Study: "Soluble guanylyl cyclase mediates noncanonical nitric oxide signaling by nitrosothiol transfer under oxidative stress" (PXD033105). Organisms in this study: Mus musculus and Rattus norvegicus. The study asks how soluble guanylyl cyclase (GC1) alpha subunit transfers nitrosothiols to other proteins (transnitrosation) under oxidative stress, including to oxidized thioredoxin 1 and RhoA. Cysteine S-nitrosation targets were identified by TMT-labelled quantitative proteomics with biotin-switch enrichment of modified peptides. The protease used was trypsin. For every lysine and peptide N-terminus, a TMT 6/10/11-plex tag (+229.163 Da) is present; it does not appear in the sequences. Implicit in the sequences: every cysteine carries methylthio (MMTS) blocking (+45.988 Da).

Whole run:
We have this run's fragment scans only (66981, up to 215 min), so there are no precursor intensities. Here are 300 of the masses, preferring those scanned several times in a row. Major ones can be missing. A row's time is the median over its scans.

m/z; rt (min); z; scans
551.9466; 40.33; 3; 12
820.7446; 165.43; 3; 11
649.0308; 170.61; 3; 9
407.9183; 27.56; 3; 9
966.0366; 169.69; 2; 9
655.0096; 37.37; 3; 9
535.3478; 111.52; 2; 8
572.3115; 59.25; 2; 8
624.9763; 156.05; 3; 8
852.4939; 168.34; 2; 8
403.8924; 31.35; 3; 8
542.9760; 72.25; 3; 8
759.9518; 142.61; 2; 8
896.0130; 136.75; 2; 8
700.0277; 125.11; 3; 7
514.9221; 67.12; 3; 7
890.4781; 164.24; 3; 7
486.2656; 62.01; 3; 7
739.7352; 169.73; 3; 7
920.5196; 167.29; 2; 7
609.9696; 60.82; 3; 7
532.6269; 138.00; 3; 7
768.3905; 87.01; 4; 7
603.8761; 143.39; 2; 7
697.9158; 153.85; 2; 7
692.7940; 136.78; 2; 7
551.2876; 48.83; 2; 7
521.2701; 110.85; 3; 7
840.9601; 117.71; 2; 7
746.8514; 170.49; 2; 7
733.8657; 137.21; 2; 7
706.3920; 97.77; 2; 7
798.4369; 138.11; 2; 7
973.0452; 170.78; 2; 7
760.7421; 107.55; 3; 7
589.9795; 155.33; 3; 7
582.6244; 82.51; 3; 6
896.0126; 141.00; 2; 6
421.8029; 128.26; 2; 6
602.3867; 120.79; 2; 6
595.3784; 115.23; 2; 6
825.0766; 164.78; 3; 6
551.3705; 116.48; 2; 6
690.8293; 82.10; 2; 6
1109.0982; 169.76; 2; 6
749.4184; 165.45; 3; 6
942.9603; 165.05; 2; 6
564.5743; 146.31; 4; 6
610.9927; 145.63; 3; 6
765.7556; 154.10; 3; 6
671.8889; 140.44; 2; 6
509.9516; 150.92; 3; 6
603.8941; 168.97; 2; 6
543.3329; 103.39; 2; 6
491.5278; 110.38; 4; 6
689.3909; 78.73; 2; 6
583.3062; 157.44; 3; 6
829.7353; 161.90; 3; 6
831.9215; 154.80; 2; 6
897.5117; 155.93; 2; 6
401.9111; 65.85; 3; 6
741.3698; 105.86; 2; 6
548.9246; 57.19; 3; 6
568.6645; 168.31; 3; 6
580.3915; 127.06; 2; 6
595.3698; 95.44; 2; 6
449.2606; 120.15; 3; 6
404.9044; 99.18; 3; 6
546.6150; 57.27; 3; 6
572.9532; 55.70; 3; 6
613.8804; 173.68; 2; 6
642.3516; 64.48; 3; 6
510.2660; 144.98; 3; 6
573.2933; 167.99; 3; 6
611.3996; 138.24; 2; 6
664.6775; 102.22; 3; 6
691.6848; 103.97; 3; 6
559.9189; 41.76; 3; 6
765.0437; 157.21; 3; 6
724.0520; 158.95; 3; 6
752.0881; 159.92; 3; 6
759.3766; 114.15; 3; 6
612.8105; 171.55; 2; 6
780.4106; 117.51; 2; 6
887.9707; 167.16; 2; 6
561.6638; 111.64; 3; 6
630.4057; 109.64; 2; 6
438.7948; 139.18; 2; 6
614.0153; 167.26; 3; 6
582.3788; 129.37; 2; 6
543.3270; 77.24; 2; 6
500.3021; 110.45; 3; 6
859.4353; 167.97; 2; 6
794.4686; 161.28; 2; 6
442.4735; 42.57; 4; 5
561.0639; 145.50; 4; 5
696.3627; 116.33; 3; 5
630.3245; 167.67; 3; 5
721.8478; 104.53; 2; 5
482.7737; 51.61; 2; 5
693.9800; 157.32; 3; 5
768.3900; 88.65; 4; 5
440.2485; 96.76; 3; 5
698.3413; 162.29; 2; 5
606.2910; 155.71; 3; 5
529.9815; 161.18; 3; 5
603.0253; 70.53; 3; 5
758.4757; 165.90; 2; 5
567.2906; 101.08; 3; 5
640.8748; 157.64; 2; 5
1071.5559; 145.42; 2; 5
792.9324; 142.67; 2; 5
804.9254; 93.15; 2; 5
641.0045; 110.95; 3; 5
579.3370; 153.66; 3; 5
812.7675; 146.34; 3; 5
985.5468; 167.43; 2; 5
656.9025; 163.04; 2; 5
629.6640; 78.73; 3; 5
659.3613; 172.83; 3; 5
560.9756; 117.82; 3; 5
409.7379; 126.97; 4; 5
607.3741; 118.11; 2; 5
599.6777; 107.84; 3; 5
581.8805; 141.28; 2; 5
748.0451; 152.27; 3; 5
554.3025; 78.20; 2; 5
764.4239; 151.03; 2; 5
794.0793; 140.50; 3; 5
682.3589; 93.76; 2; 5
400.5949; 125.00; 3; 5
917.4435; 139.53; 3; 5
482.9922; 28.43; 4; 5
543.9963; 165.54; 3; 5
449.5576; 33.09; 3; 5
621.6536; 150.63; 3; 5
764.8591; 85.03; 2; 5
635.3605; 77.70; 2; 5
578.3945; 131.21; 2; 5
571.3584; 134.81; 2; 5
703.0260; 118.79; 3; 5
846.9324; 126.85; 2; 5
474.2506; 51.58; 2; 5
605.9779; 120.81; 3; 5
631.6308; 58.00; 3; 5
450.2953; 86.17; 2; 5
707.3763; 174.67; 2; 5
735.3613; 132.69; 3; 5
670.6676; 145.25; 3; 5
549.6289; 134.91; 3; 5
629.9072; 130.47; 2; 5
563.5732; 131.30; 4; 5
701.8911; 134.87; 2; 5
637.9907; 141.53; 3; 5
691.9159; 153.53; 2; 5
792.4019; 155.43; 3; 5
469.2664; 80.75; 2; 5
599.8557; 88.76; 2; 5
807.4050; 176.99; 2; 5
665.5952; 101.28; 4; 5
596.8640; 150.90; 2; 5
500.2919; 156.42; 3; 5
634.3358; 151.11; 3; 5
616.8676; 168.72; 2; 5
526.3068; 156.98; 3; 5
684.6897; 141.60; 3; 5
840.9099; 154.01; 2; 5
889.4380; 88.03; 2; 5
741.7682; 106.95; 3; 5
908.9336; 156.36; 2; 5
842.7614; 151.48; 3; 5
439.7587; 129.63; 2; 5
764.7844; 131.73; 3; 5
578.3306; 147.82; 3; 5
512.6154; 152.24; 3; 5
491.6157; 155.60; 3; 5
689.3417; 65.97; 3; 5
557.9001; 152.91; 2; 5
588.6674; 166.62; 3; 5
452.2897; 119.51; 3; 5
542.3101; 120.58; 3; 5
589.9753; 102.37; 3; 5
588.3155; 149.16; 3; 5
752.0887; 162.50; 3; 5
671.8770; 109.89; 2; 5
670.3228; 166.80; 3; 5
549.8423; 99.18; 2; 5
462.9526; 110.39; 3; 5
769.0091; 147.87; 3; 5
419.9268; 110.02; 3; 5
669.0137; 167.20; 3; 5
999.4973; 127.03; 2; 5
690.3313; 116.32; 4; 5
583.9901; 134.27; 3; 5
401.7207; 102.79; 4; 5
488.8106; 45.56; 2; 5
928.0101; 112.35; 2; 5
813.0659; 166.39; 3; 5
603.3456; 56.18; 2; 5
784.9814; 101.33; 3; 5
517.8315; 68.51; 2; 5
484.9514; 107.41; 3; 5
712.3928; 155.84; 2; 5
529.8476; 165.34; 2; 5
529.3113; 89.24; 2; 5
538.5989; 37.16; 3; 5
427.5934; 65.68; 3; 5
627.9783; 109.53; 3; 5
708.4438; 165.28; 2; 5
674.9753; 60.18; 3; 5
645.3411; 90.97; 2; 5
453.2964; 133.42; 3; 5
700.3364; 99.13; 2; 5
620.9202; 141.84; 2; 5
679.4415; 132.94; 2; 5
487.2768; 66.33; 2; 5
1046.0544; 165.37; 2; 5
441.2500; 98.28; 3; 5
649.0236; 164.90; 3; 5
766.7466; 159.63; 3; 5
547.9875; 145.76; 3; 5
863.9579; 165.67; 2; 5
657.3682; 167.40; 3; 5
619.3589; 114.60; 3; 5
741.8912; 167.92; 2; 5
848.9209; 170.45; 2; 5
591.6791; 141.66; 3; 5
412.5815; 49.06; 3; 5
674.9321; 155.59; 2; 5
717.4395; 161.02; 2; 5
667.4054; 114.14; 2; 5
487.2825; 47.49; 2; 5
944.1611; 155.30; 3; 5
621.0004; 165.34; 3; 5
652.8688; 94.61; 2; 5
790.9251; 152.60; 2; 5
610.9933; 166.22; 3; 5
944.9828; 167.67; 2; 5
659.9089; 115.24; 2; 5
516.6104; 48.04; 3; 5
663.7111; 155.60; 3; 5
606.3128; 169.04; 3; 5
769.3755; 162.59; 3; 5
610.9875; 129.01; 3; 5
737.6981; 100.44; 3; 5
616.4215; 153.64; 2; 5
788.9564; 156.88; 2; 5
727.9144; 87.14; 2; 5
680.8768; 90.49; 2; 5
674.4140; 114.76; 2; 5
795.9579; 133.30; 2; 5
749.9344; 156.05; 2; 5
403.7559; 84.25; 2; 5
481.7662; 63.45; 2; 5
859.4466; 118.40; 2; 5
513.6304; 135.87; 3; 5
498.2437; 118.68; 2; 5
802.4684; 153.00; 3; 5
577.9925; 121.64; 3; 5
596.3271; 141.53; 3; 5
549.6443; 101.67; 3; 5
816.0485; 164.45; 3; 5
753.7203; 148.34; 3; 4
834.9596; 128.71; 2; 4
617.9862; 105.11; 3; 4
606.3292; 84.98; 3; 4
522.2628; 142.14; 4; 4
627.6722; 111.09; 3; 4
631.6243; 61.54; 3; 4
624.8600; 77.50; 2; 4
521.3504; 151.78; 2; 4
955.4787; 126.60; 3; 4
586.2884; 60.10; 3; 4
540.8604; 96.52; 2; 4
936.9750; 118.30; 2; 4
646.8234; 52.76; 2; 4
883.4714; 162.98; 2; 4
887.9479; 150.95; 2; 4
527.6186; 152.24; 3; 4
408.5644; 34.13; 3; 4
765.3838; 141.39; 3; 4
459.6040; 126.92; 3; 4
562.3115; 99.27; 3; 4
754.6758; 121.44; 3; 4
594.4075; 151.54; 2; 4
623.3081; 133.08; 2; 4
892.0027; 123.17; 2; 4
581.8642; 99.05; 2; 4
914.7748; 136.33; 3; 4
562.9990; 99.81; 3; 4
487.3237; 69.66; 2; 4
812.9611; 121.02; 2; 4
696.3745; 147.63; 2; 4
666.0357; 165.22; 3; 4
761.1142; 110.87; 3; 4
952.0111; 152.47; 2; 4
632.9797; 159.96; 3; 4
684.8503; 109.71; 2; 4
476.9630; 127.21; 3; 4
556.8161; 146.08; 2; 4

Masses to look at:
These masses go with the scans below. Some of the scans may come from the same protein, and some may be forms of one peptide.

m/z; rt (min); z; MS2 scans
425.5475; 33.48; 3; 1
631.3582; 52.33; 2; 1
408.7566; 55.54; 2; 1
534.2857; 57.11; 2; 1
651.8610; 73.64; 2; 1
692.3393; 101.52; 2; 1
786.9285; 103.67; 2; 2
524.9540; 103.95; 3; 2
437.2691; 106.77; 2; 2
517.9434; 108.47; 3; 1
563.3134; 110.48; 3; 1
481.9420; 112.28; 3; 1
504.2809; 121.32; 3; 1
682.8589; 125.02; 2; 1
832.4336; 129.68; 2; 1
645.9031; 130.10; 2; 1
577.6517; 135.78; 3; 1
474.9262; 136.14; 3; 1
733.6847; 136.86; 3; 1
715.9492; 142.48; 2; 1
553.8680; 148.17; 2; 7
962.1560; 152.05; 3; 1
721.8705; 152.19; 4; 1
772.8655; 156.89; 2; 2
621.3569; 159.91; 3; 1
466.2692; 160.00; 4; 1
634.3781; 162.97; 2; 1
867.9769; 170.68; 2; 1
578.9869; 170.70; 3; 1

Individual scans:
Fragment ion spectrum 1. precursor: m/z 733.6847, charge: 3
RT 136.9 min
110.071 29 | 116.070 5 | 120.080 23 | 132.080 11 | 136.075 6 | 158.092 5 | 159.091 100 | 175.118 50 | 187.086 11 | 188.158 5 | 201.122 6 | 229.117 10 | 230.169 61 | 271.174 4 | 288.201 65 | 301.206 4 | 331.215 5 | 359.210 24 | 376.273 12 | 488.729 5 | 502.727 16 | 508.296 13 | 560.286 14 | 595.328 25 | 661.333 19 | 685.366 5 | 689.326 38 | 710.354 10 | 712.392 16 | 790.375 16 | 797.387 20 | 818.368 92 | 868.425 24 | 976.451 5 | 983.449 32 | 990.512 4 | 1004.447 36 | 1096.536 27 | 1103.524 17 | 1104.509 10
Peak annotations: 175.118 y1+ +R, 508.296 y4+ +PVH, 595.328 y5+ +S, 710.354 y6+ +D, 797.387 y7+ +S, 868.425 y8+ +A, 983.449 y9+ +D, 1096.536 y10+ +L, 359.210 b1+ +E, 560.286 b4+ +SGG, 689.326 b5+ +E, 818.368 b6+ +E, 1004.447 b7+ +W, 1103.524 b8+ +V, 158.092 y1-NH3+, 331.215 a1+, 661.333 a5+, 790.375 a6+, 976.451 a7+, 201.122 LD-CO internal, 229.117 LD internal, 110.071 imm(H), 159.091 imm(W), 230.169 cleaved tag
Best hit: ESGGEEWVLDASDSPVHR, 0.99
Source protein: Unconventional myosin-IXb (Myo9b, Q63358, Rattus norvegicus)

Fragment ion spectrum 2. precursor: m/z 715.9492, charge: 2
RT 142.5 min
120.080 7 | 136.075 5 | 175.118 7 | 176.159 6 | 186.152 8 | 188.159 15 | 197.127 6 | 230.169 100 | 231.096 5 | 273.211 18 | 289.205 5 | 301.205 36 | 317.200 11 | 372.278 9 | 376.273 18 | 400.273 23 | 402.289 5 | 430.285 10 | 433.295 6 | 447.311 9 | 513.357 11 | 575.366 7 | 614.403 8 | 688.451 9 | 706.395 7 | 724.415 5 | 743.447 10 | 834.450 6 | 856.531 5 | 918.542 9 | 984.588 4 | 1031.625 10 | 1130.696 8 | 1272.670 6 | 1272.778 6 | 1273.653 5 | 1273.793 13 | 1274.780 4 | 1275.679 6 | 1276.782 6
Peak annotations: 376.273 y1+ +K, 447.311 y2+ +A, 575.366 y3+ +Q, 688.451 y4+ +L, 918.542 y6+ +TE, 1031.625 y7+ +L, 1130.696 y8+ +V, 301.205 b1+ +A, 400.273 b2+ +V, 513.357 b3+ +L, 614.403 b4+ +T, 743.447 b5+ +E, 856.531 b6+ +L, 984.588 b7+ +Q, 430.285 y2-NH3+, 273.211 a1+, 372.278 a2+, 231.096 TE internal, 230.169 cleaved tag
Best hit: AVLTELQAK, 0.99
Source protein: Activating transcription factor 7-interacting protein 1 (Atf7ip, Q7TT18, Mus musculus)

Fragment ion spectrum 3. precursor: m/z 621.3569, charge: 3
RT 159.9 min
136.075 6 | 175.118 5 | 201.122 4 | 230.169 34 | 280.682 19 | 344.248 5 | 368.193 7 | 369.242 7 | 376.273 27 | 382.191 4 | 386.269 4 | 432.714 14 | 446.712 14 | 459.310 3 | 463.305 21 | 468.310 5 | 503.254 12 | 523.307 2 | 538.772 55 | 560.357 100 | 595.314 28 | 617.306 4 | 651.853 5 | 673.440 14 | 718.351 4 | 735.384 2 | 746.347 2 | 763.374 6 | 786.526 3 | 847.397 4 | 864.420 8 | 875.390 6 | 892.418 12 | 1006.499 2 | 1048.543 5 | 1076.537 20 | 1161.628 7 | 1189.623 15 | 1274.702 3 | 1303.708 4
Peak annotations: 376.273 y1+ +K, 463.305 y2+ +S, 560.357 y3+ +P, 280.682 y3++, 673.440 y4+ +I, 786.526 y5+ +I, 386.269 b1+ +R, 763.374 b4+ +VCE, 382.191 b4++, 892.418 b5+ +E, 446.712 b5++, 503.254 b6++ +I, 1076.537 b7+ +A, 538.772 b7++, 1189.623 b8+ +I, 595.314 b8++, 651.853 b9++ +I, 468.310 b2-NH3+, 617.306 b3-NH3+, 746.347 b4-NH3+, 875.390 b5-NH3+, 735.384 b11-NH3++, 864.420 a5+, 1048.543 a7+, 1161.628 a8+, 230.169 cleaved tag
Best hit: RVCEEIAIIPSK, 0.99
Source protein: Small ribosomal subunit protein eS17 (Rps17, P04644, Rattus norvegicus)

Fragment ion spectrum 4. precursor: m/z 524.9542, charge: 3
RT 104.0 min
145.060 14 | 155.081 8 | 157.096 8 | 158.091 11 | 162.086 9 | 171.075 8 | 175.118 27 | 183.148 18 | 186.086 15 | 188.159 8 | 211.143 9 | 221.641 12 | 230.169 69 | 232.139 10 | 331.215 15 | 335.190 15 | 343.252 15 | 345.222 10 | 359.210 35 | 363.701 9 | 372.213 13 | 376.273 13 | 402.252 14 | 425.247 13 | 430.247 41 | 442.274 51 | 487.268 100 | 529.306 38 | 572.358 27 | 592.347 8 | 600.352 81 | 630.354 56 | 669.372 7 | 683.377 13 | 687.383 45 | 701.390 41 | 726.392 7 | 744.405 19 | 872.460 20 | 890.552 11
Peak annotations: 175.118 y1+ +R, 232.139 y2+ +G, 345.222 y3+ +L, 442.274 y4+ +P, 221.641 y4++, 529.306 y5+ +S, 630.354 y6+ +T, 701.390 y7+ +A, 359.210 b1+ +E, 430.247 b2+ +A, 487.268 b3+ +G, 600.352 b4+ +L, 687.383 b5+ +S, 744.405 b6+ +G, 872.460 b7+ +Q, 158.091 y1-NH3+, 425.247 y4-NH3+, 683.377 y7-H2O+, 669.372 b5-H2O+, 726.392 b6-H2O+, 331.215 a1+, 402.252 a2+, 572.358 a4+, 145.060 SG internal, 183.148 PL-CO internal, 186.086 GQ internal, 211.143 PL internal, 230.169 cleaved tag
Best hit: EAGLSGQATSPLGR, 0.99
Source protein: Atypical kinase COQ8A, mitochondrial (Coq8a, Q5BJQ0, Rattus norvegicus)

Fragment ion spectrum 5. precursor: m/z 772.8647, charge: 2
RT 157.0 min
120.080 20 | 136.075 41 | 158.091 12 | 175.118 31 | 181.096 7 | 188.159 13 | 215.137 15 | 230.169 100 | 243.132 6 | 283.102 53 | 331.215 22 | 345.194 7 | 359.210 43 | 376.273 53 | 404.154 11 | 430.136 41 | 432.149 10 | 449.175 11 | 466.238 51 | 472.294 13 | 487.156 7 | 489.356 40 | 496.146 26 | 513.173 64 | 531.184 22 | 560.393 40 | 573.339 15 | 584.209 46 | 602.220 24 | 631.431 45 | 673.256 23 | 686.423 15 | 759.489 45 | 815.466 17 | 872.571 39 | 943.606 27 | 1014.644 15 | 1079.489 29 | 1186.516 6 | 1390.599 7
Peak annotations: 175.118 y1+ +R, 466.238 y3+ +YQ, 1186.516 y9+, 359.210 b1+ +E, 472.294 b2+ +L, 573.339 b3+ +T, 686.423 b4+ +L, 815.466 b5+ +E, 1079.489 b7+ +CD, 158.091 y1-NH3+, 331.215 a1+, 136.075 imm(Y), 230.169 cleaved tag
Best hit: ELTLECDYQR, 0.99
Source protein: Atypical kinase COQ8A, mitochondrial (Coq8a, Q5BJQ0, Rattus norvegicus)

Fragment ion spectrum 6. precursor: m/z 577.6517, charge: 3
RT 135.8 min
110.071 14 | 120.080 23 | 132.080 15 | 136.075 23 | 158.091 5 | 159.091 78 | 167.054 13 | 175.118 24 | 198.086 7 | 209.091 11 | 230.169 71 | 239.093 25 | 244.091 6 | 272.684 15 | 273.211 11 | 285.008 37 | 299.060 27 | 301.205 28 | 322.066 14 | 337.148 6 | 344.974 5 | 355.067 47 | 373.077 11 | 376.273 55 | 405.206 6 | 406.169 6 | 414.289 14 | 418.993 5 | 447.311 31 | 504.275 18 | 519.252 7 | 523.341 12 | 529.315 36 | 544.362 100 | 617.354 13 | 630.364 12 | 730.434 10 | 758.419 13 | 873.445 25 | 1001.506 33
Peak annotations: 376.273 y1+ +K, 447.311 y2+ +A, 544.362 y3+ +P, 272.684 y3++, 730.434 y4+ +W, 301.205 b1+ +A, 414.289 b2+ +L, 529.315 b3+ +D, 630.364 b4+ +T, 758.419 b5+ +Q, 873.445 b6+ +D, 1001.506 b7+ +Q, 273.211 a1+, 244.091 QD internal, 159.091 imm(W), 230.169 cleaved tag
Best hit: ALDTQDQWPAK, 0.99
Source protein: BRCA1-A complex subunit Abraxas 1 (ABRAXAS1, Q5I0F1, Rattus norvegicus)

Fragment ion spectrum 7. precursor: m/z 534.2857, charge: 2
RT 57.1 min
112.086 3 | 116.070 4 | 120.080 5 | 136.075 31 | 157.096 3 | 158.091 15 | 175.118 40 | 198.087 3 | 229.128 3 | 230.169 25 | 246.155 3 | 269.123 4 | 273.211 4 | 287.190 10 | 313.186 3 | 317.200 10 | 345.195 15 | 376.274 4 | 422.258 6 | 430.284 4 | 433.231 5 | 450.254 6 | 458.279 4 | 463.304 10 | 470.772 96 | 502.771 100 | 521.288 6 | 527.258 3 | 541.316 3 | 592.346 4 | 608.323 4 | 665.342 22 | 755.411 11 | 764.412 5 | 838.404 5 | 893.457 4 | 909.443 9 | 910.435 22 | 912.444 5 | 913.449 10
Peak annotations: 175.118 y1+ +R, 287.190 b1+ +G, 450.254 b2+ +Y, 521.288 b3+ +A, 608.323 b4+ +S, 665.342 b5+ +G, 764.412 b6+ +V, 893.457 b7+ +E, 158.091 y1-NH3+, 422.258 a2+, 112.086 imm(R-NH3), 136.075 imm(Y), 230.169 cleaved tag
Best hit: GYASGVER, 0.99
Source protein: Unconventional myosin-IXb (Myo9b, Q63358, Rattus norvegicus)

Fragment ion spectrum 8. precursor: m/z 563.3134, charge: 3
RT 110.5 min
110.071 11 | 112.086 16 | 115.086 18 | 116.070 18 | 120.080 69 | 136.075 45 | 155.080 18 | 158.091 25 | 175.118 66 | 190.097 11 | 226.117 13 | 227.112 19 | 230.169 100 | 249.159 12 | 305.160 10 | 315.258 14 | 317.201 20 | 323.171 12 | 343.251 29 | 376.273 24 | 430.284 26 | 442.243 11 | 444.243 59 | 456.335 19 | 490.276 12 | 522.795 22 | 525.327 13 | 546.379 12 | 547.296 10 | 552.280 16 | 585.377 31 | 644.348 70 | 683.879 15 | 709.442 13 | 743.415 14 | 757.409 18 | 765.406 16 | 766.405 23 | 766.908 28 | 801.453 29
Peak annotations: 175.118 y1+ +R, 490.276 y4+ +PAF, 547.296 y5+ +G, 644.348 y6+ +P, 444.243 y8++ +SR, 552.280 y10++ +SE, 343.251 b1+ +L, 456.335 b2+ +L, 585.377 b3+ +E, 801.453 b5+ +SE, 522.795 b7++ +SR, 683.879 b11++, 757.409 b12++ +F, 158.091 y1-NH3+, 305.160 y2-NH3+, 315.258 a1+, 155.080 PG internal, 226.117 GPA internal, 323.171 PGPA internal, 112.086 imm(R-NH3), 120.080 imm(F), 230.169 cleaved tag
Best hit: LLESESRPGPAFR, 0.99
Source protein: BRCA1-A complex subunit Abraxas 1 (ABRAXAS1, Q5I0F1, Rattus norvegicus)

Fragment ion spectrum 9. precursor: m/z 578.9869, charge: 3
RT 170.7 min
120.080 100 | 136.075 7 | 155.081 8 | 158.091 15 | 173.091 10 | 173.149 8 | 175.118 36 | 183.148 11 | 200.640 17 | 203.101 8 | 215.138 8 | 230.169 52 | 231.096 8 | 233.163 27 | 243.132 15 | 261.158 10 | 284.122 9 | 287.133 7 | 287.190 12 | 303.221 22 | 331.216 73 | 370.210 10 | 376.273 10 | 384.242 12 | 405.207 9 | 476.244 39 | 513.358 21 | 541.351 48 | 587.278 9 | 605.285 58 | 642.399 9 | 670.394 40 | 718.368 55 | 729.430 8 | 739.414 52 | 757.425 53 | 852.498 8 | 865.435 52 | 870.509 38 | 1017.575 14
Peak annotations: 175.118 y1+ +R, 405.207 y3+ +TE, 476.244 y4+ +A, 605.285 y5+ +E, 718.368 y6+ +I, 865.435 y7+ +F, 331.216 b1+ +T, 541.351 b3+ +PI, 670.394 b4+ +E, 757.425 b5+ +S, 870.509 b6+ +L, 1017.575 b7+ +F, 158.091 y1-NH3+, 287.133 y2-NH3+, 587.278 y5-H2O+, 739.414 b5-H2O+, 852.498 b6-H2O+, 303.221 a1+, 513.358 a3+, 642.399 a4+, 729.430 a5+, 155.081 AT-H2O internal, 173.091 AT internal, 203.101 TE-CO internal, 215.138 IE-CO internal, 231.096 TE internal, 233.163 LF-CO internal, 243.132 IE internal, 261.158 LF internal, 120.080 imm(F), 230.169 cleaved tag
Best hit: TPIESLFIEATER, 0.99
Source protein: Unconventional myosin-IXb (Myo9b, Q63358, Rattus norvegicus)

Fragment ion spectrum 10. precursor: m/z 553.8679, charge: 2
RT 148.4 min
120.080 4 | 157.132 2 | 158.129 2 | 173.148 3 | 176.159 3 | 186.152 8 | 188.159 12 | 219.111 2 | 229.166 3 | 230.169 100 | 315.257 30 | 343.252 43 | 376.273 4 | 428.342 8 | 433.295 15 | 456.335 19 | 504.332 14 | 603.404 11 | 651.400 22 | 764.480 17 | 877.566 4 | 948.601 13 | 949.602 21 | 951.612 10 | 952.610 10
Peak annotations: none
Best hit: no peptide assigned

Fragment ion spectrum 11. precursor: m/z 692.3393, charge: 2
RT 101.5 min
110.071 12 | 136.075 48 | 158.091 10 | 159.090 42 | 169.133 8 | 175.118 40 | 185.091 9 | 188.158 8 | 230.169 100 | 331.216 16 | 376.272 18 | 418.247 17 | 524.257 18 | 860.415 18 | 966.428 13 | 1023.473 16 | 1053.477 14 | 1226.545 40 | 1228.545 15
Peak annotations: 175.118 y1+ +R, 524.257 y3+ +YW, 966.428 y7+, 331.216 b1+ +T, 418.247 b2+ +S, 860.415 b6+, 1023.473 b7+ +Y, 158.091 y1-NH3+, 185.091 SP internal, 136.075 imm(Y), 159.090 imm(W), 230.169 cleaved tag
Best hit: TSPSEEYWR, 0.99
Source protein: Sodium- and chloride-dependent glycine transporter 1 (Slc6a9, P28572, Rattus norvegicus)

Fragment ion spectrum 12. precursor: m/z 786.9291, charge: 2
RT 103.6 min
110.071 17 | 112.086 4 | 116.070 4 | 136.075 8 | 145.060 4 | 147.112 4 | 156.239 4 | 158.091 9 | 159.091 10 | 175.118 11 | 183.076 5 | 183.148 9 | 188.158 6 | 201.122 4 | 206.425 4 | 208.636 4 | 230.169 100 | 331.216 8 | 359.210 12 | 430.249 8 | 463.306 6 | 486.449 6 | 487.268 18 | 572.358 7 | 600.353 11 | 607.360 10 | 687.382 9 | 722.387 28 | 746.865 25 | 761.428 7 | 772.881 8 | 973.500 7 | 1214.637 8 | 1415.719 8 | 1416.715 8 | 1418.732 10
Same neutral mass as scan 4, at another charge and at about the same time. Shared peaks include scan 4's b1+, b2+, b3+, b4+, b5+ and y1+.
Peak annotations: 175.118 y1+ +R, 973.500 y10+, 1214.637 y13+ +AGL, 359.210 b1+ +E, 430.249 b2+ +A, 487.268 b3+ +G, 600.353 b4+ +L, 687.382 b5+ +S, 158.091 y1-NH3+, 331.216 a1+, 572.358 a4+, 112.086 imm(R-NH3), 230.169 cleaved tag
Best hit: EAGLSGQATSPLGR, 0.90
Source protein: Atypical kinase COQ8A, mitochondrial (Coq8a, Q5BJQ0, Rattus norvegicus)

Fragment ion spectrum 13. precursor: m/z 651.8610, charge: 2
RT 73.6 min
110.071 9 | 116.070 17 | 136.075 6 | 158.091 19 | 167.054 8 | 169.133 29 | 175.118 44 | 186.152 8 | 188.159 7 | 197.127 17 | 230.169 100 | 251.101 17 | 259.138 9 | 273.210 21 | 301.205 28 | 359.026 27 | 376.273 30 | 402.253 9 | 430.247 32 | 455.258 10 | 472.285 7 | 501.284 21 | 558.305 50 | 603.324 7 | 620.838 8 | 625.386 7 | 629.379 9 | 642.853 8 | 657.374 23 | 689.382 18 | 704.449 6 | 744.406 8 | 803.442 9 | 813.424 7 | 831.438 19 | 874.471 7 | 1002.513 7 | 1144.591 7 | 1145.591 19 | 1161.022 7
Peak annotations: 175.118 y1+ +R, 472.285 y4+ +PVT, 1002.513 y10+, 301.205 b1+ +A, 430.247 b2+ +E, 501.284 b3+ +A, 558.305 b4+ +G, 657.374 b5+ +V, 744.406 b6+ +S, 831.438 b7+ +S, 158.091 y1-NH3+, 259.138 y2-NH3+, 455.258 y4-NH3+, 813.424 b7-H2O+, 273.210 a1+, 402.253 a2+, 629.379 a5+, 803.442 a7+, 642.853 precursor-H2O++, 169.133 PV-CO internal, 197.127 PV internal, 230.169 cleaved tag
Best hit: AEAGVSSPVTR, 0.99
Source protein: Unconventional myosin-IXb (Myo9b, Q63358, Rattus norvegicus)

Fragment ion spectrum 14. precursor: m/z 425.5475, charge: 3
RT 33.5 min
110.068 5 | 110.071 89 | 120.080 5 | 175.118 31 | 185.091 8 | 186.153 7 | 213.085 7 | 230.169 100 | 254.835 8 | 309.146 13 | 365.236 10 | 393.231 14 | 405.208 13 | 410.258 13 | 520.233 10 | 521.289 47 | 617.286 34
Peak annotations: 175.118 y1+ +R, 405.208 y3+ +TE, 520.233 y4+ +D, 617.286 y5+ +P, 309.146 y5++, 393.231 b1+ +Y, 521.289 b2+ +Q, 365.236 a1+, 185.091 PD-CO internal, 213.085 PD internal, 110.071 imm(H), 230.169 cleaved tag
Best hit: YQHPDTER, 0.99
Source protein: Unconventional myosin-IXb (Myo9b, Q63358, Rattus norvegicus)

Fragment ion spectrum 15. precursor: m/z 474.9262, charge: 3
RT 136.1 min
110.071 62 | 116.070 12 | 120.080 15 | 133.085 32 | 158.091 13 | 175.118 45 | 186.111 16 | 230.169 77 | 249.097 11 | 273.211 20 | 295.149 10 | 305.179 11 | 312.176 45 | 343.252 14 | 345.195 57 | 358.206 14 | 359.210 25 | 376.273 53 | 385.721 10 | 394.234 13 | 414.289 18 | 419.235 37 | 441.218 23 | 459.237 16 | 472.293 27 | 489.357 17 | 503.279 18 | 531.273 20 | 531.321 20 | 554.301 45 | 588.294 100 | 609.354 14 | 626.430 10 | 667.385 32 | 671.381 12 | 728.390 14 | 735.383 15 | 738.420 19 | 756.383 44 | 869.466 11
Peak annotations: 175.118 y1+ +R, 312.176 y2+ +H, 441.218 y3+ +E, 554.301 y4+ +L, 667.385 y5+ +L, 738.420 y6+ +A, 345.195 b1+ +D, 531.273 b2+ +W, 588.294 b3+ +G, 756.383 b5+ +PA, 869.466 b6+ +L, 158.091 y1-NH3+, 295.149 y2-NH3+, 503.279 a2+, 728.390 a5+, 110.071 imm(H), 230.169 cleaved tag
Best hit: DWGPALLEHR, 0.99
Source protein: Sodium- and chloride-dependent glycine transporter 1 (Slc6a9, P28572, Rattus norvegicus)

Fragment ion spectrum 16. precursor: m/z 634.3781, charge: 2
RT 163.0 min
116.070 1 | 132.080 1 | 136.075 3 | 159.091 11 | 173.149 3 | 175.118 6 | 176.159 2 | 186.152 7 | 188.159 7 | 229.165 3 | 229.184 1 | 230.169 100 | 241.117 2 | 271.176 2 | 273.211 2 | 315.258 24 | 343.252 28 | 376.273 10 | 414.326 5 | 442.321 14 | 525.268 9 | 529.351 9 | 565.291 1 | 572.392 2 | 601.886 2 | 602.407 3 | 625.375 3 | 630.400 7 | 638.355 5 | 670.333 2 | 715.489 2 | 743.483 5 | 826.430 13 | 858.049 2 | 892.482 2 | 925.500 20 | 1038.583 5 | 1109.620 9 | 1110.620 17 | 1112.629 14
Peak annotations: 376.273 y1+ +K, 525.268 y2+ +C, 638.355 y3+ +L, 826.430 y5+ +ST, 925.500 y6+ +V, 343.252 b1+ +I, 442.321 b2+ +V, 529.351 b3+ +S, 630.400 b4+ +T, 743.483 b5+ +L, 892.482 b6+ +C, 315.258 a1+, 414.326 a2+, 602.407 a4+, 715.489 a5+, 625.375 precursor-H2O++, 230.169 cleaved tag
Best hit: IVSTLCK, 0.99
Source protein: Atypical kinase COQ8A, mitochondrial (Coq8a, Q5BJQ0, Rattus norvegicus)

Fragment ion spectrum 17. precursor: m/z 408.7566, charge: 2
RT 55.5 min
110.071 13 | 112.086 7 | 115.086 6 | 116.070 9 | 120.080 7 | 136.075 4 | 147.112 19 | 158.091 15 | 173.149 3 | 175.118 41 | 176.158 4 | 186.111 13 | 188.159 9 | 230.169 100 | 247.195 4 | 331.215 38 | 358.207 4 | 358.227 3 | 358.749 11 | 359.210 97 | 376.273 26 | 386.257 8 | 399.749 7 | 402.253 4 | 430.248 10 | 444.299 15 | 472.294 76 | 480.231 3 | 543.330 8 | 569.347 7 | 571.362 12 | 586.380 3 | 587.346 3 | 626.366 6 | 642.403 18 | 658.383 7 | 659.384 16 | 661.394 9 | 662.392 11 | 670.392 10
Peak annotations: none
Best hit: not identified

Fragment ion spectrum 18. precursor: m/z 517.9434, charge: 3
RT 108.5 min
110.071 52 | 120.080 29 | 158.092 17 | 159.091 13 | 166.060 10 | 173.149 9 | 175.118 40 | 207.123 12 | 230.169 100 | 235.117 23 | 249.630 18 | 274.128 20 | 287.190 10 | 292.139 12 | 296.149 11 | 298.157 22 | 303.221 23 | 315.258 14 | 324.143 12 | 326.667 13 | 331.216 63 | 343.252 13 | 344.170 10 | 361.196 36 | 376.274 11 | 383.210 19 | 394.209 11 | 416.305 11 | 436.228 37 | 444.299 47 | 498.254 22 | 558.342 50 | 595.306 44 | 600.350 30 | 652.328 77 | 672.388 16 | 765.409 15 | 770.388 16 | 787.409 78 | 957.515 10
Peak annotations: 175.118 y1+ +R, 361.196 y2+ +W, 498.254 y3+ +H, 249.630 y3++, 595.306 y4+ +P, 298.157 y4++, 652.328 y5+ +G, 326.667 y5++, 765.409 y6+ +L, 383.210 y6++, 331.216 b1+ +T, 444.299 b2+ +L, 558.342 b3+ +N, 672.388 b4+ +N, 787.409 b5+ +D, 957.515 b7+ +LG, 158.092 y1-NH3+, 344.170 y2-NH3+, 770.388 b5-NH3+, 303.221 a1+, 416.305 a2+, 207.123 PH-CO internal, 235.117 PH internal, 292.139 GPH internal, 296.149 HW-CO internal, 324.143 HW internal, 110.071 imm(H), 159.091 imm(W), 230.169 cleaved tag
Best hit: TLNNDLGPHWR, 0.99
Source protein: Atypical kinase COQ8A, mitochondrial (Coq8a, Q5BJQ0, Rattus norvegicus)

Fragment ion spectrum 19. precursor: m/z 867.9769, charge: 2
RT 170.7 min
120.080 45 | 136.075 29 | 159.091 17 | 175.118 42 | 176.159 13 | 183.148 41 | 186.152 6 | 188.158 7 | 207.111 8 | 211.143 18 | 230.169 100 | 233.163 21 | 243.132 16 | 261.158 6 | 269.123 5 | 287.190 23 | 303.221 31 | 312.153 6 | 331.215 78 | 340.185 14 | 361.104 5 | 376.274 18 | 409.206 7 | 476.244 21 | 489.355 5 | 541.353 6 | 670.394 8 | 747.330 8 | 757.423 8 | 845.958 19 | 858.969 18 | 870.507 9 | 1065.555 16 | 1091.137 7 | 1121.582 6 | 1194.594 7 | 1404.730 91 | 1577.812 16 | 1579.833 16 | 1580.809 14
The same neutral mass as scan 9, at another charge and at about the same time. Shared peaks include scan 9's b1+, b3+, b4+, b5+, b6+, y1+ and y4+.
Peak annotations: 175.118 y1+ +R, 476.244 y4+ +ATE, 1065.555 y9+, 1194.594 y10+ +E, 1404.730 y12+ +PI, 331.215 b1+ +T, 541.353 b3+ +PI, 670.394 b4+ +E, 757.423 b5+ +S, 870.507 b6+ +L, 303.221 a1+, 858.969 precursor-H2O++, 183.148 PI-CO internal, 211.143 PI internal, 233.163 LF-CO internal, 243.132 IE internal, 261.158 LF internal, 340.185 PIE internal, 120.080 imm(F), 230.169 cleaved tag
Best hit: TPIESLFIEATER, 0.99
Source protein: Unconventional myosin-IXb (Myo9b, Q63358, Rattus norvegicus)

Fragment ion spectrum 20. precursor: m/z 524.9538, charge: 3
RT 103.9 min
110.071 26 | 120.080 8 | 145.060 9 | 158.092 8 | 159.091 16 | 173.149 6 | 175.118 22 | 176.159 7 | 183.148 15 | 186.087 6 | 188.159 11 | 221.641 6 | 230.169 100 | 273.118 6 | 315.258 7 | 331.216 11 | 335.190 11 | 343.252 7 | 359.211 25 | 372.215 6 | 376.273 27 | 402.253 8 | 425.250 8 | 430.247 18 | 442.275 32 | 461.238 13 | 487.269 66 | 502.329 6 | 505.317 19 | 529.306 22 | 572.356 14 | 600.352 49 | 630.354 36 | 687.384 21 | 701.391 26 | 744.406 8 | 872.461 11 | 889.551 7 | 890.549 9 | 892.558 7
The same precursor as scan 4 and at about the same time. Shared peaks include scan 4's b6+, b7+, y1+, y4+, y4++, y5+, y6+ and y7+.
Peak annotations: 175.118 y1+ +R, 442.275 y4+ +PLG, 221.641 y4++, 529.306 y5+ +S, 630.354 y6+ +T, 701.391 y7+ +A, 359.211 b1+ +E, 430.247 b2+ +A, 487.269 b3+ +G, 600.352 b4+ +L, 687.384 b5+ +S, 744.406 b6+ +G, 872.461 b7+ +Q, 158.092 y1-NH3+, 425.250 y4-NH3+, 331.216 a1+, 402.253 a2+, 572.356 a4+, 145.060 SG internal, 186.087 GQ internal, 273.118 SGQ internal, 230.169 cleaved tag
Best hit: EAGLSGQATSPLGR, 0.99
Source protein: Atypical kinase COQ8A, mitochondrial (Coq8a, Q5BJQ0, Rattus norvegicus)

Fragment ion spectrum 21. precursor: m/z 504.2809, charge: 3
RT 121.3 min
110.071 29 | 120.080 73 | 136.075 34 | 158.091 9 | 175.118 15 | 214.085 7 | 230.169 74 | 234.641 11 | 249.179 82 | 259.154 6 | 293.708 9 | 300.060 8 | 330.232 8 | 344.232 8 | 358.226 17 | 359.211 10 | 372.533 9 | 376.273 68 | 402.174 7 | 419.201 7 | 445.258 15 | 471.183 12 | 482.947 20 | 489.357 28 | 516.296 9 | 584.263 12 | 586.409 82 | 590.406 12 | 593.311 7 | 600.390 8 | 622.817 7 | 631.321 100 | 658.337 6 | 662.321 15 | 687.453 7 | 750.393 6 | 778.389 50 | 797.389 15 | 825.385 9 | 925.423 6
Peak annotations: 376.273 y1+ +K, 489.357 y2+ +L, 586.409 y3+ +P, 293.708 y3++, 358.226 b1+ +Q, 445.258 b2+ +S, 516.296 b3+ +A, 631.321 b4+ +D, 778.389 b5+ +F, 925.423 b6+ +M(ox), 330.232 a1+, 750.393 a5+, 482.947 precursor-CH4SO+++, 120.080 imm(F), 230.169 cleaved tag
Best hit: QSADFM(ox)PLK, 0.99
Source protein: Atypical kinase COQ8A, mitochondrial (Coq8a, Q5BJQ0, Rattus norvegicus)

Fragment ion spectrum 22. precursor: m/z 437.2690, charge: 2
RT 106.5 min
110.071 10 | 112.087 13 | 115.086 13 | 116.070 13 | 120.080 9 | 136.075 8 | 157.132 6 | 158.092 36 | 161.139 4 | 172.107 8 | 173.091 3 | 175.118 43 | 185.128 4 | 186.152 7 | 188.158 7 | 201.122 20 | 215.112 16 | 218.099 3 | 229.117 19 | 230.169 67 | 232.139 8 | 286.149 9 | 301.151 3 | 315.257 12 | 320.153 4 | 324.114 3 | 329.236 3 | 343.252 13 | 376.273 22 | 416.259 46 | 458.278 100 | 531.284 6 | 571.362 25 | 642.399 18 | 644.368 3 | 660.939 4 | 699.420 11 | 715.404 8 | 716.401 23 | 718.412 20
Peak annotations: none
Best hit: unidentified

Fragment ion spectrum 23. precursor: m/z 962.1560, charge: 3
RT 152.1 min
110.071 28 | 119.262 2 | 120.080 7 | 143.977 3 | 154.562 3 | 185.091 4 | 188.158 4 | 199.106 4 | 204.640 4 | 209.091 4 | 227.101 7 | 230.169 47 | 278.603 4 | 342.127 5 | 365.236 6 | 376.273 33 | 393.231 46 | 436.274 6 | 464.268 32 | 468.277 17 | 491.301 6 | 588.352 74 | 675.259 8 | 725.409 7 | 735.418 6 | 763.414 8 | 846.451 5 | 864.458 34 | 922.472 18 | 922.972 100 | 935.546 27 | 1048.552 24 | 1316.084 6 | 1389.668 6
Peak annotations: 376.273 y1+ +K, 491.301 y2+ +D, 588.352 y3+ +P, 725.409 y4+ +H, 935.546 y6+ +PL, 468.277 y6++, 393.231 b1+ +Y, 464.268 b2+ +A, 763.414 b5+ +PTT, 864.458 b6+ +T, 1048.552 b8+ +PS, 1389.668 b11+ +PED, 846.451 b6-H2O+, 365.236 a1+, 436.274 a2+, 735.418 a5+, 185.091 PS internal, 199.106 PT internal, 209.091 PE-H2O internal, 227.101 PE internal, 342.127 PED internal, 675.259 PEDGFE internal, 110.071 imm(H), 120.080 imm(F), 230.169 cleaved tag
Best hit: YAPTTTPSPEDGFEVQPLHPDK, 0.99
Source protein: Sodium- and chloride-dependent glycine transporter 1 (Slc6a9, P28572, Rattus norvegicus)

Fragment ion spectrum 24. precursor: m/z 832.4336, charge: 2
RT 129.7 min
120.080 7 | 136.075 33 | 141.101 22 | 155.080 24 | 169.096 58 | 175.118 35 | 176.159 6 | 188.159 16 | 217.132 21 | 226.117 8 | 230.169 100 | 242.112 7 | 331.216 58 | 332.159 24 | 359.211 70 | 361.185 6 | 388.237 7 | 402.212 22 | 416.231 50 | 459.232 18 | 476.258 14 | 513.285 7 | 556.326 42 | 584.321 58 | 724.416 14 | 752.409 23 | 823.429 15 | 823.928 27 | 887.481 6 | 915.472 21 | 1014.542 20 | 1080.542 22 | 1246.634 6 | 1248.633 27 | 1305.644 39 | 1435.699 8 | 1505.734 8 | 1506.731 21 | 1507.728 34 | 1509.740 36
Peak annotations: 175.118 y1+ +R, 476.258 y4+ +GPF, 1080.542 y10+, 1248.633 y12+ +PA, 1305.644 y13+ +G, 359.211 b1+ +E, 416.231 b2+ +G, 513.285 b3+ +P, 584.321 b4+ +A, 752.409 b6+ +PA, 915.472 b7+ +Y, 1014.542 b8+ +V, 402.212 y3-NH3+, 459.232 y4-NH3+, 331.216 a1+, 388.237 a2+, 556.326 a4+, 724.416 a6+, 887.481 a7+, 823.429 precursor-H2O++, 141.101 PA-CO internal, 155.080 GP internal, 169.096 PA internal, 226.117 GPA internal, 242.112 SGP internal, 332.159 PAY internal, 120.080 imm(F), 136.075 imm(Y), 230.169 cleaved tag, 823.928 precursor-H2O++ iso1
Best hit: EGPAPAYVSSGPFR, 0.99
Source protein: Atypical kinase COQ8A, mitochondrial (Coq8a, Q5BJQ0, Rattus norvegicus)

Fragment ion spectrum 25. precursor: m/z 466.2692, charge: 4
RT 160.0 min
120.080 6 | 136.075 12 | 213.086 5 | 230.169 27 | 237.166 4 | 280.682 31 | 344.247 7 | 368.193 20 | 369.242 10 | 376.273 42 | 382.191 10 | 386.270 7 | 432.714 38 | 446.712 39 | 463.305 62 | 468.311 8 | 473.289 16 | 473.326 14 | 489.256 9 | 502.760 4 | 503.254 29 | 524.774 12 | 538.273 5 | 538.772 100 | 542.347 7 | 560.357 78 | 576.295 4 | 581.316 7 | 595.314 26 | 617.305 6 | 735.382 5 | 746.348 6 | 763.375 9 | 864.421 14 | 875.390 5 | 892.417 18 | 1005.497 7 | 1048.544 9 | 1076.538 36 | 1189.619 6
Same neutral mass as scan 3, at another charge and at about the same time. Shared peaks include scan 3's b7+, b7++, b8+, b8++, y1+, y2+, y3+ and y3++.
Peak annotations: 376.273 y1+ +K, 463.305 y2+ +S, 560.357 y3+ +P, 280.682 y3++, 386.270 b1+ +R, 763.375 b4+ +VCE, 382.191 b4++, 892.417 b5+ +E, 446.712 b5++, 1005.497 b6+ +I, 503.254 b6++, 1076.538 b7+ +A, 538.772 b7++, 1189.619 b8+ +I, 595.314 b8++, 542.347 y3-H2O+, 468.311 b2-NH3+, 617.305 b3-NH3+, 746.348 b4-NH3+, 875.390 b5-NH3+, 735.382 b11-NH3++, 864.421 a5+, 1048.544 a7+, 230.169 cleaved tag
Best hit: RVCEEIAIIPSK, 0.99
Source protein: Small ribosomal subunit protein eS17 (Rps17, P04644, Rattus norvegicus)

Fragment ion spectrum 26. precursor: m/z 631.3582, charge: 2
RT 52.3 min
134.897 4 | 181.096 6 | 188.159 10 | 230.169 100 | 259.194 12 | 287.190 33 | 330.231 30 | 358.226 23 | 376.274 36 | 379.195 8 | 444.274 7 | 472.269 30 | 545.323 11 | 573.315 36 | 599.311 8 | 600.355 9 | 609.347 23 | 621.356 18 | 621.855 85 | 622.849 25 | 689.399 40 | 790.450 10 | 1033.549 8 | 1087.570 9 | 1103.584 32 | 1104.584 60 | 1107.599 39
Peak annotations: 376.274 y1+ +K, 689.399 y4+ +PSE, 790.450 y5+ +T, 287.190 b1+ +G, 358.226 b2+ +A, 472.269 b3+ +N, 573.315 b4+ +T, 259.194 a1+, 330.231 a2+, 444.274 a3+, 545.323 a4+, 622.849 precursor-NH3++, 230.169 cleaved tag
Best hit: GANTPSEK, 0.99
Source protein: Unconventional myosin-IXb (Myo9b, Q63358, Rattus norvegicus)

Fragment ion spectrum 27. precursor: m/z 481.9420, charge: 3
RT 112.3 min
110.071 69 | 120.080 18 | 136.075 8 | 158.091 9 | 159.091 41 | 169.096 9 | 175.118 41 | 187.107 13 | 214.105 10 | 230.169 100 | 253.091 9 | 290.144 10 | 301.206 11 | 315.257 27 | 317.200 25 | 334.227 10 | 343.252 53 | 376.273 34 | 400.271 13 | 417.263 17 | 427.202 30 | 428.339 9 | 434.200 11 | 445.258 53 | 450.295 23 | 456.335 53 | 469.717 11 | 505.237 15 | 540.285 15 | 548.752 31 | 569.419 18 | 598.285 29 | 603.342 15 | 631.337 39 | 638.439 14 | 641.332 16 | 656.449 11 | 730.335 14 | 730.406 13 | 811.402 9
Peak annotations: 175.118 y1+ +R, 290.144 y2+ +D, 427.202 y3+ +H, 214.105 y3++, 540.285 y4+ +L, 641.332 y5+ +T, 343.252 b1+ +L, 456.335 b2+ +I, 569.419 b3+ +I, 656.449 b4+ +S, 158.091 y1-NH3+, 811.402 y7-CH4SO+, 638.439 b4-H2O+, 315.257 a1+, 428.339 a2+, 253.091 HD internal, 110.071 imm(H), 230.169 cleaved tag
Best hit: LIISM(ox)TLHDR, 0.99
Source protein: Unconventional myosin-IXb (Myo9b, Q63358, Rattus norvegicus)

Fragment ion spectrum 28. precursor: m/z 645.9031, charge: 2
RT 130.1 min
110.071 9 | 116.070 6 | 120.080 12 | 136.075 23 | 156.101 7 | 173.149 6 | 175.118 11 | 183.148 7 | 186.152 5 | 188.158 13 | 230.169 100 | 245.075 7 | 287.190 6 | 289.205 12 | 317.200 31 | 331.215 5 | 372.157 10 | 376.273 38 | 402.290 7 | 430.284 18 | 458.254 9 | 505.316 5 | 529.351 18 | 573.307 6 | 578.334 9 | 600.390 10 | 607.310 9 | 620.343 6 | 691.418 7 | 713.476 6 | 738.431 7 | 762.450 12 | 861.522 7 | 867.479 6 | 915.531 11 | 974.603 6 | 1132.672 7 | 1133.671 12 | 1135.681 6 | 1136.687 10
Peak annotations: 376.273 y1+ +K, 578.334 y3+ +SD, 691.418 y4+ +L, 762.450 y5+ +A, 861.522 y6+ +V, 974.603 y7+ +L, 317.200 b1+ +S, 430.284 b2+ +L, 529.351 b3+ +V, 600.390 b4+ +A, 713.476 b5+ +L, 915.531 b7+ +SD, 289.205 a1+, 402.290 a2+, 230.169 cleaved tag
Best hit: SLVALSDK, 0.99
Source protein: HAUS augmin-like complex subunit 1 (Haus1, Q9R0A8, Rattus norvegicus)

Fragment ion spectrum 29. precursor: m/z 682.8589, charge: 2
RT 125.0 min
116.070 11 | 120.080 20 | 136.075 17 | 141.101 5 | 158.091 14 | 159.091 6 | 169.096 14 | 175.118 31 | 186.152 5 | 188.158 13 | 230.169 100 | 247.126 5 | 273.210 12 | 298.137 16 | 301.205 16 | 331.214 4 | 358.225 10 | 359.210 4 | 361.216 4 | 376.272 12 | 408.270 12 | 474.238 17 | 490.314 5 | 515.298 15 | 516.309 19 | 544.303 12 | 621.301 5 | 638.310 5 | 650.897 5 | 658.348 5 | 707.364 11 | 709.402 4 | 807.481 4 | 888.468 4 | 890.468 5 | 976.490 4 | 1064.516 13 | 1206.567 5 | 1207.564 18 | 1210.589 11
Peak annotations: 175.118 y1+ +R, 361.216 y3+ +VS, 658.348 y6+ +PAE, 1064.516 y9+ +GWY, 301.205 b1+ +A, 358.225 b2+ +G, 544.303 b3+ +W, 707.364 b4+ +Y, 158.091 y1-NH3+, 273.210 a1+, 516.309 a3+, 298.137 PAE internal, 136.075 imm(Y), 159.091 imm(W), 230.169 cleaved tag
Best hit: AGWYPAEVSR, 0.99
Source protein: Interleukin-4 receptor subunit alpha (Il4r, Q63257, Rattus norvegicus)

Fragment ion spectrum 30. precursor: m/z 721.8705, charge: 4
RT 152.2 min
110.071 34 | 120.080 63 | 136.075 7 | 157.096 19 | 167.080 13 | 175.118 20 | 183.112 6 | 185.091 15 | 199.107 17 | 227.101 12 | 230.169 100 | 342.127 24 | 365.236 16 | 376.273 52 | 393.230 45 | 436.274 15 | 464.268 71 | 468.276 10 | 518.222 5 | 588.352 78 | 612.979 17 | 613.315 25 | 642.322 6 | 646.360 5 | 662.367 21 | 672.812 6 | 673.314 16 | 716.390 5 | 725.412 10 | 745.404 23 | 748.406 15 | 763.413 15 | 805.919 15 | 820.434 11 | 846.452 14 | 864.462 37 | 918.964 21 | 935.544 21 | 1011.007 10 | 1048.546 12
Same neutral mass as scan 23, at another charge and at about the same time. Shared peaks include that scan's b5+, b6+, b8+, y1+, y3+, y4+, y6+ and y6++.
Peak annotations: 376.273 y1+ +K, 588.352 y3+ +PD, 725.412 y4+ +H, 935.544 y6+ +PL, 468.276 y6++, 646.360 y9++ +EVQ, 748.406 y11++ +GF, 805.919 y12++ +D, 918.964 y14++ +PE, 612.979 y14+++, 1011.007 y16++ +PS, 393.230 b1+ +Y, 464.268 b2+ +A, 662.367 b4+ +PT, 763.413 b5+ +T, 864.462 b6+ +T, 1048.546 b8+ +PS, 745.404 b5-H2O+, 846.452 b6-H2O+, 365.236 a1+, 436.274 a2+, 157.096 PS-CO internal, 167.080 PS-H2O internal, 185.091 PS internal, 199.107 PT internal, 227.101 PE internal, 342.127 PED internal, 110.071 imm(H), 120.080 imm(F), 136.075 imm(Y), 230.169 cleaved tag, 613.315 y14+++ iso1
Best hit: YAPTTTPSPEDGFEVQPLHPDK, 0.99
Source protein: Sodium- and chloride-dependent glycine transporter 1 (Slc6a9, P28572, Rattus norvegicus)

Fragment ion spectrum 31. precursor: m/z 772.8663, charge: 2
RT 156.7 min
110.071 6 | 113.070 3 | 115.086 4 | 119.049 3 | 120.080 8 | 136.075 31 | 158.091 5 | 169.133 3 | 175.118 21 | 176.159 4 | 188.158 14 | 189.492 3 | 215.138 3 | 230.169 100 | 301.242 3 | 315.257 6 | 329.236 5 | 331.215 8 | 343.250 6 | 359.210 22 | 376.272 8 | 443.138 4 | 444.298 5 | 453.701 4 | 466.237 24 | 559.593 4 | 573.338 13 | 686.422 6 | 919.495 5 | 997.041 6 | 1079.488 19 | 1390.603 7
Same precursor as scan 5 and at about the same time. The peaks in common include that scan's b1+, b3+, b4+, b7+, y1+ and y3+.
Peak annotations: 175.118 y1+ +R, 466.237 y3+ +YQ, 359.210 b1+ +E, 573.338 b3+ +LT, 686.422 b4+ +L, 1079.488 b7+ +ECD, 158.091 y1-NH3+, 331.215 a1+, 444.298 a2+, 215.138 LT internal, 136.075 imm(Y), 230.169 cleaved tag
Best hit: ELTLECDYQR, 0.98
Source protein: Atypical kinase COQ8A, mitochondrial (Coq8a, Q5BJQ0, Rattus norvegicus)

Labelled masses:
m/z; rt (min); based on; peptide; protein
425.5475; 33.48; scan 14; YQHPDTER; Myo9b
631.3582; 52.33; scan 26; GANTPSEK; Myo9b
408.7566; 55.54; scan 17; unknown; -
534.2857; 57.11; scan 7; GYASGVER; Myo9b
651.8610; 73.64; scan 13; AEAGVSSPVTR; Myo9b
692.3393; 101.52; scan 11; TSPSEEYWR; Slc6a9
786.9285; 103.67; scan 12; EAGLSGQATSPLGR; Coq8a
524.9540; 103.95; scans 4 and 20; EAGLSGQATSPLGR; Coq8a
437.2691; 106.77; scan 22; unknown; -
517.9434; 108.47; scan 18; TLNNDLGPHWR; Coq8a
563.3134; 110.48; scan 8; LLESESRPGPAFR; ABRAXAS1
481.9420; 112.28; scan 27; LIISM(ox)TLHDR; Myo9b
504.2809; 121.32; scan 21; QSADFM(ox)PLK; Coq8a
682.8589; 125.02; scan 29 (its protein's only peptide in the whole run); AGWYPAEVSR; Il4r (rests on one peptide)
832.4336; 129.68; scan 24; EGPAPAYVSSGPFR; Coq8a
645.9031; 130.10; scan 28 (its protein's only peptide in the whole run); SLVALSDK; Haus1 (rests on one peptide)
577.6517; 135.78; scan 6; ALDTQDQWPAK; ABRAXAS1
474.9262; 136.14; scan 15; DWGPALLEHR; Slc6a9
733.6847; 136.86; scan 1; ESGGEEWVLDASDSPVHR; Myo9b
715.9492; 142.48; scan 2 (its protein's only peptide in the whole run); AVLTELQAK; Atf7ip (rests on one peptide)
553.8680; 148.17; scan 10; unknown; -
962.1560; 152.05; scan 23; YAPTTTPSPEDGFEVQPLHPDK; Slc6a9
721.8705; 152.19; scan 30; YAPTTTPSPEDGFEVQPLHPDK; Slc6a9
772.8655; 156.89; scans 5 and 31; ELTLECDYQR; Coq8a
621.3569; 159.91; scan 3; RVCEEIAIIPSK; Rps17
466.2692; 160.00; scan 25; RVCEEIAIIPSK; Rps17
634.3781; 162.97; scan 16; IVSTLCK; Coq8a
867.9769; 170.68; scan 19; TPIESLFIEATER; Myo9b
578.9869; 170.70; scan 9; TPIESLFIEATER; Myo9b

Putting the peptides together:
- Scans 1, 7, 9, 13, 14, 19, 26 and 27: 7 peptides of Unconventional myosin-IXb (Myo9b, Q63358, Rattus norvegicus). These scans cover residues 70-87, 263-270, 712-722, 731-738, 802-811, 1276-1283 and 1491-1503 of its 1980 residues.
- Scans 4, 5, 12, 16, 18, 20, 21, 24 and 31: 6 peptides of Atypical kinase COQ8A, mitochondrial (Coq8a, Q5BJQ0, Rattus norvegicus). These scans cover residues 114-141, 264-270, 303-311, 316-326 and 402-411 of its 649 residues.
- Scans 6 and 8: 2 peptides of BRCA1-A complex subunit Abraxas 1 (ABRAXAS1, Q5I0F1, Rattus norvegicus). These scans cover residues 346-356 and 360-372 of its 405 residues.
- Scans 11, 15, 23 and 30: 3 peptides of Sodium- and chloride-dependent glycine transporter 1 (Slc6a9, P28572, Rattus norvegicus). These scans cover residues 194-202, 585-594 and 598-619 of its 638 residues.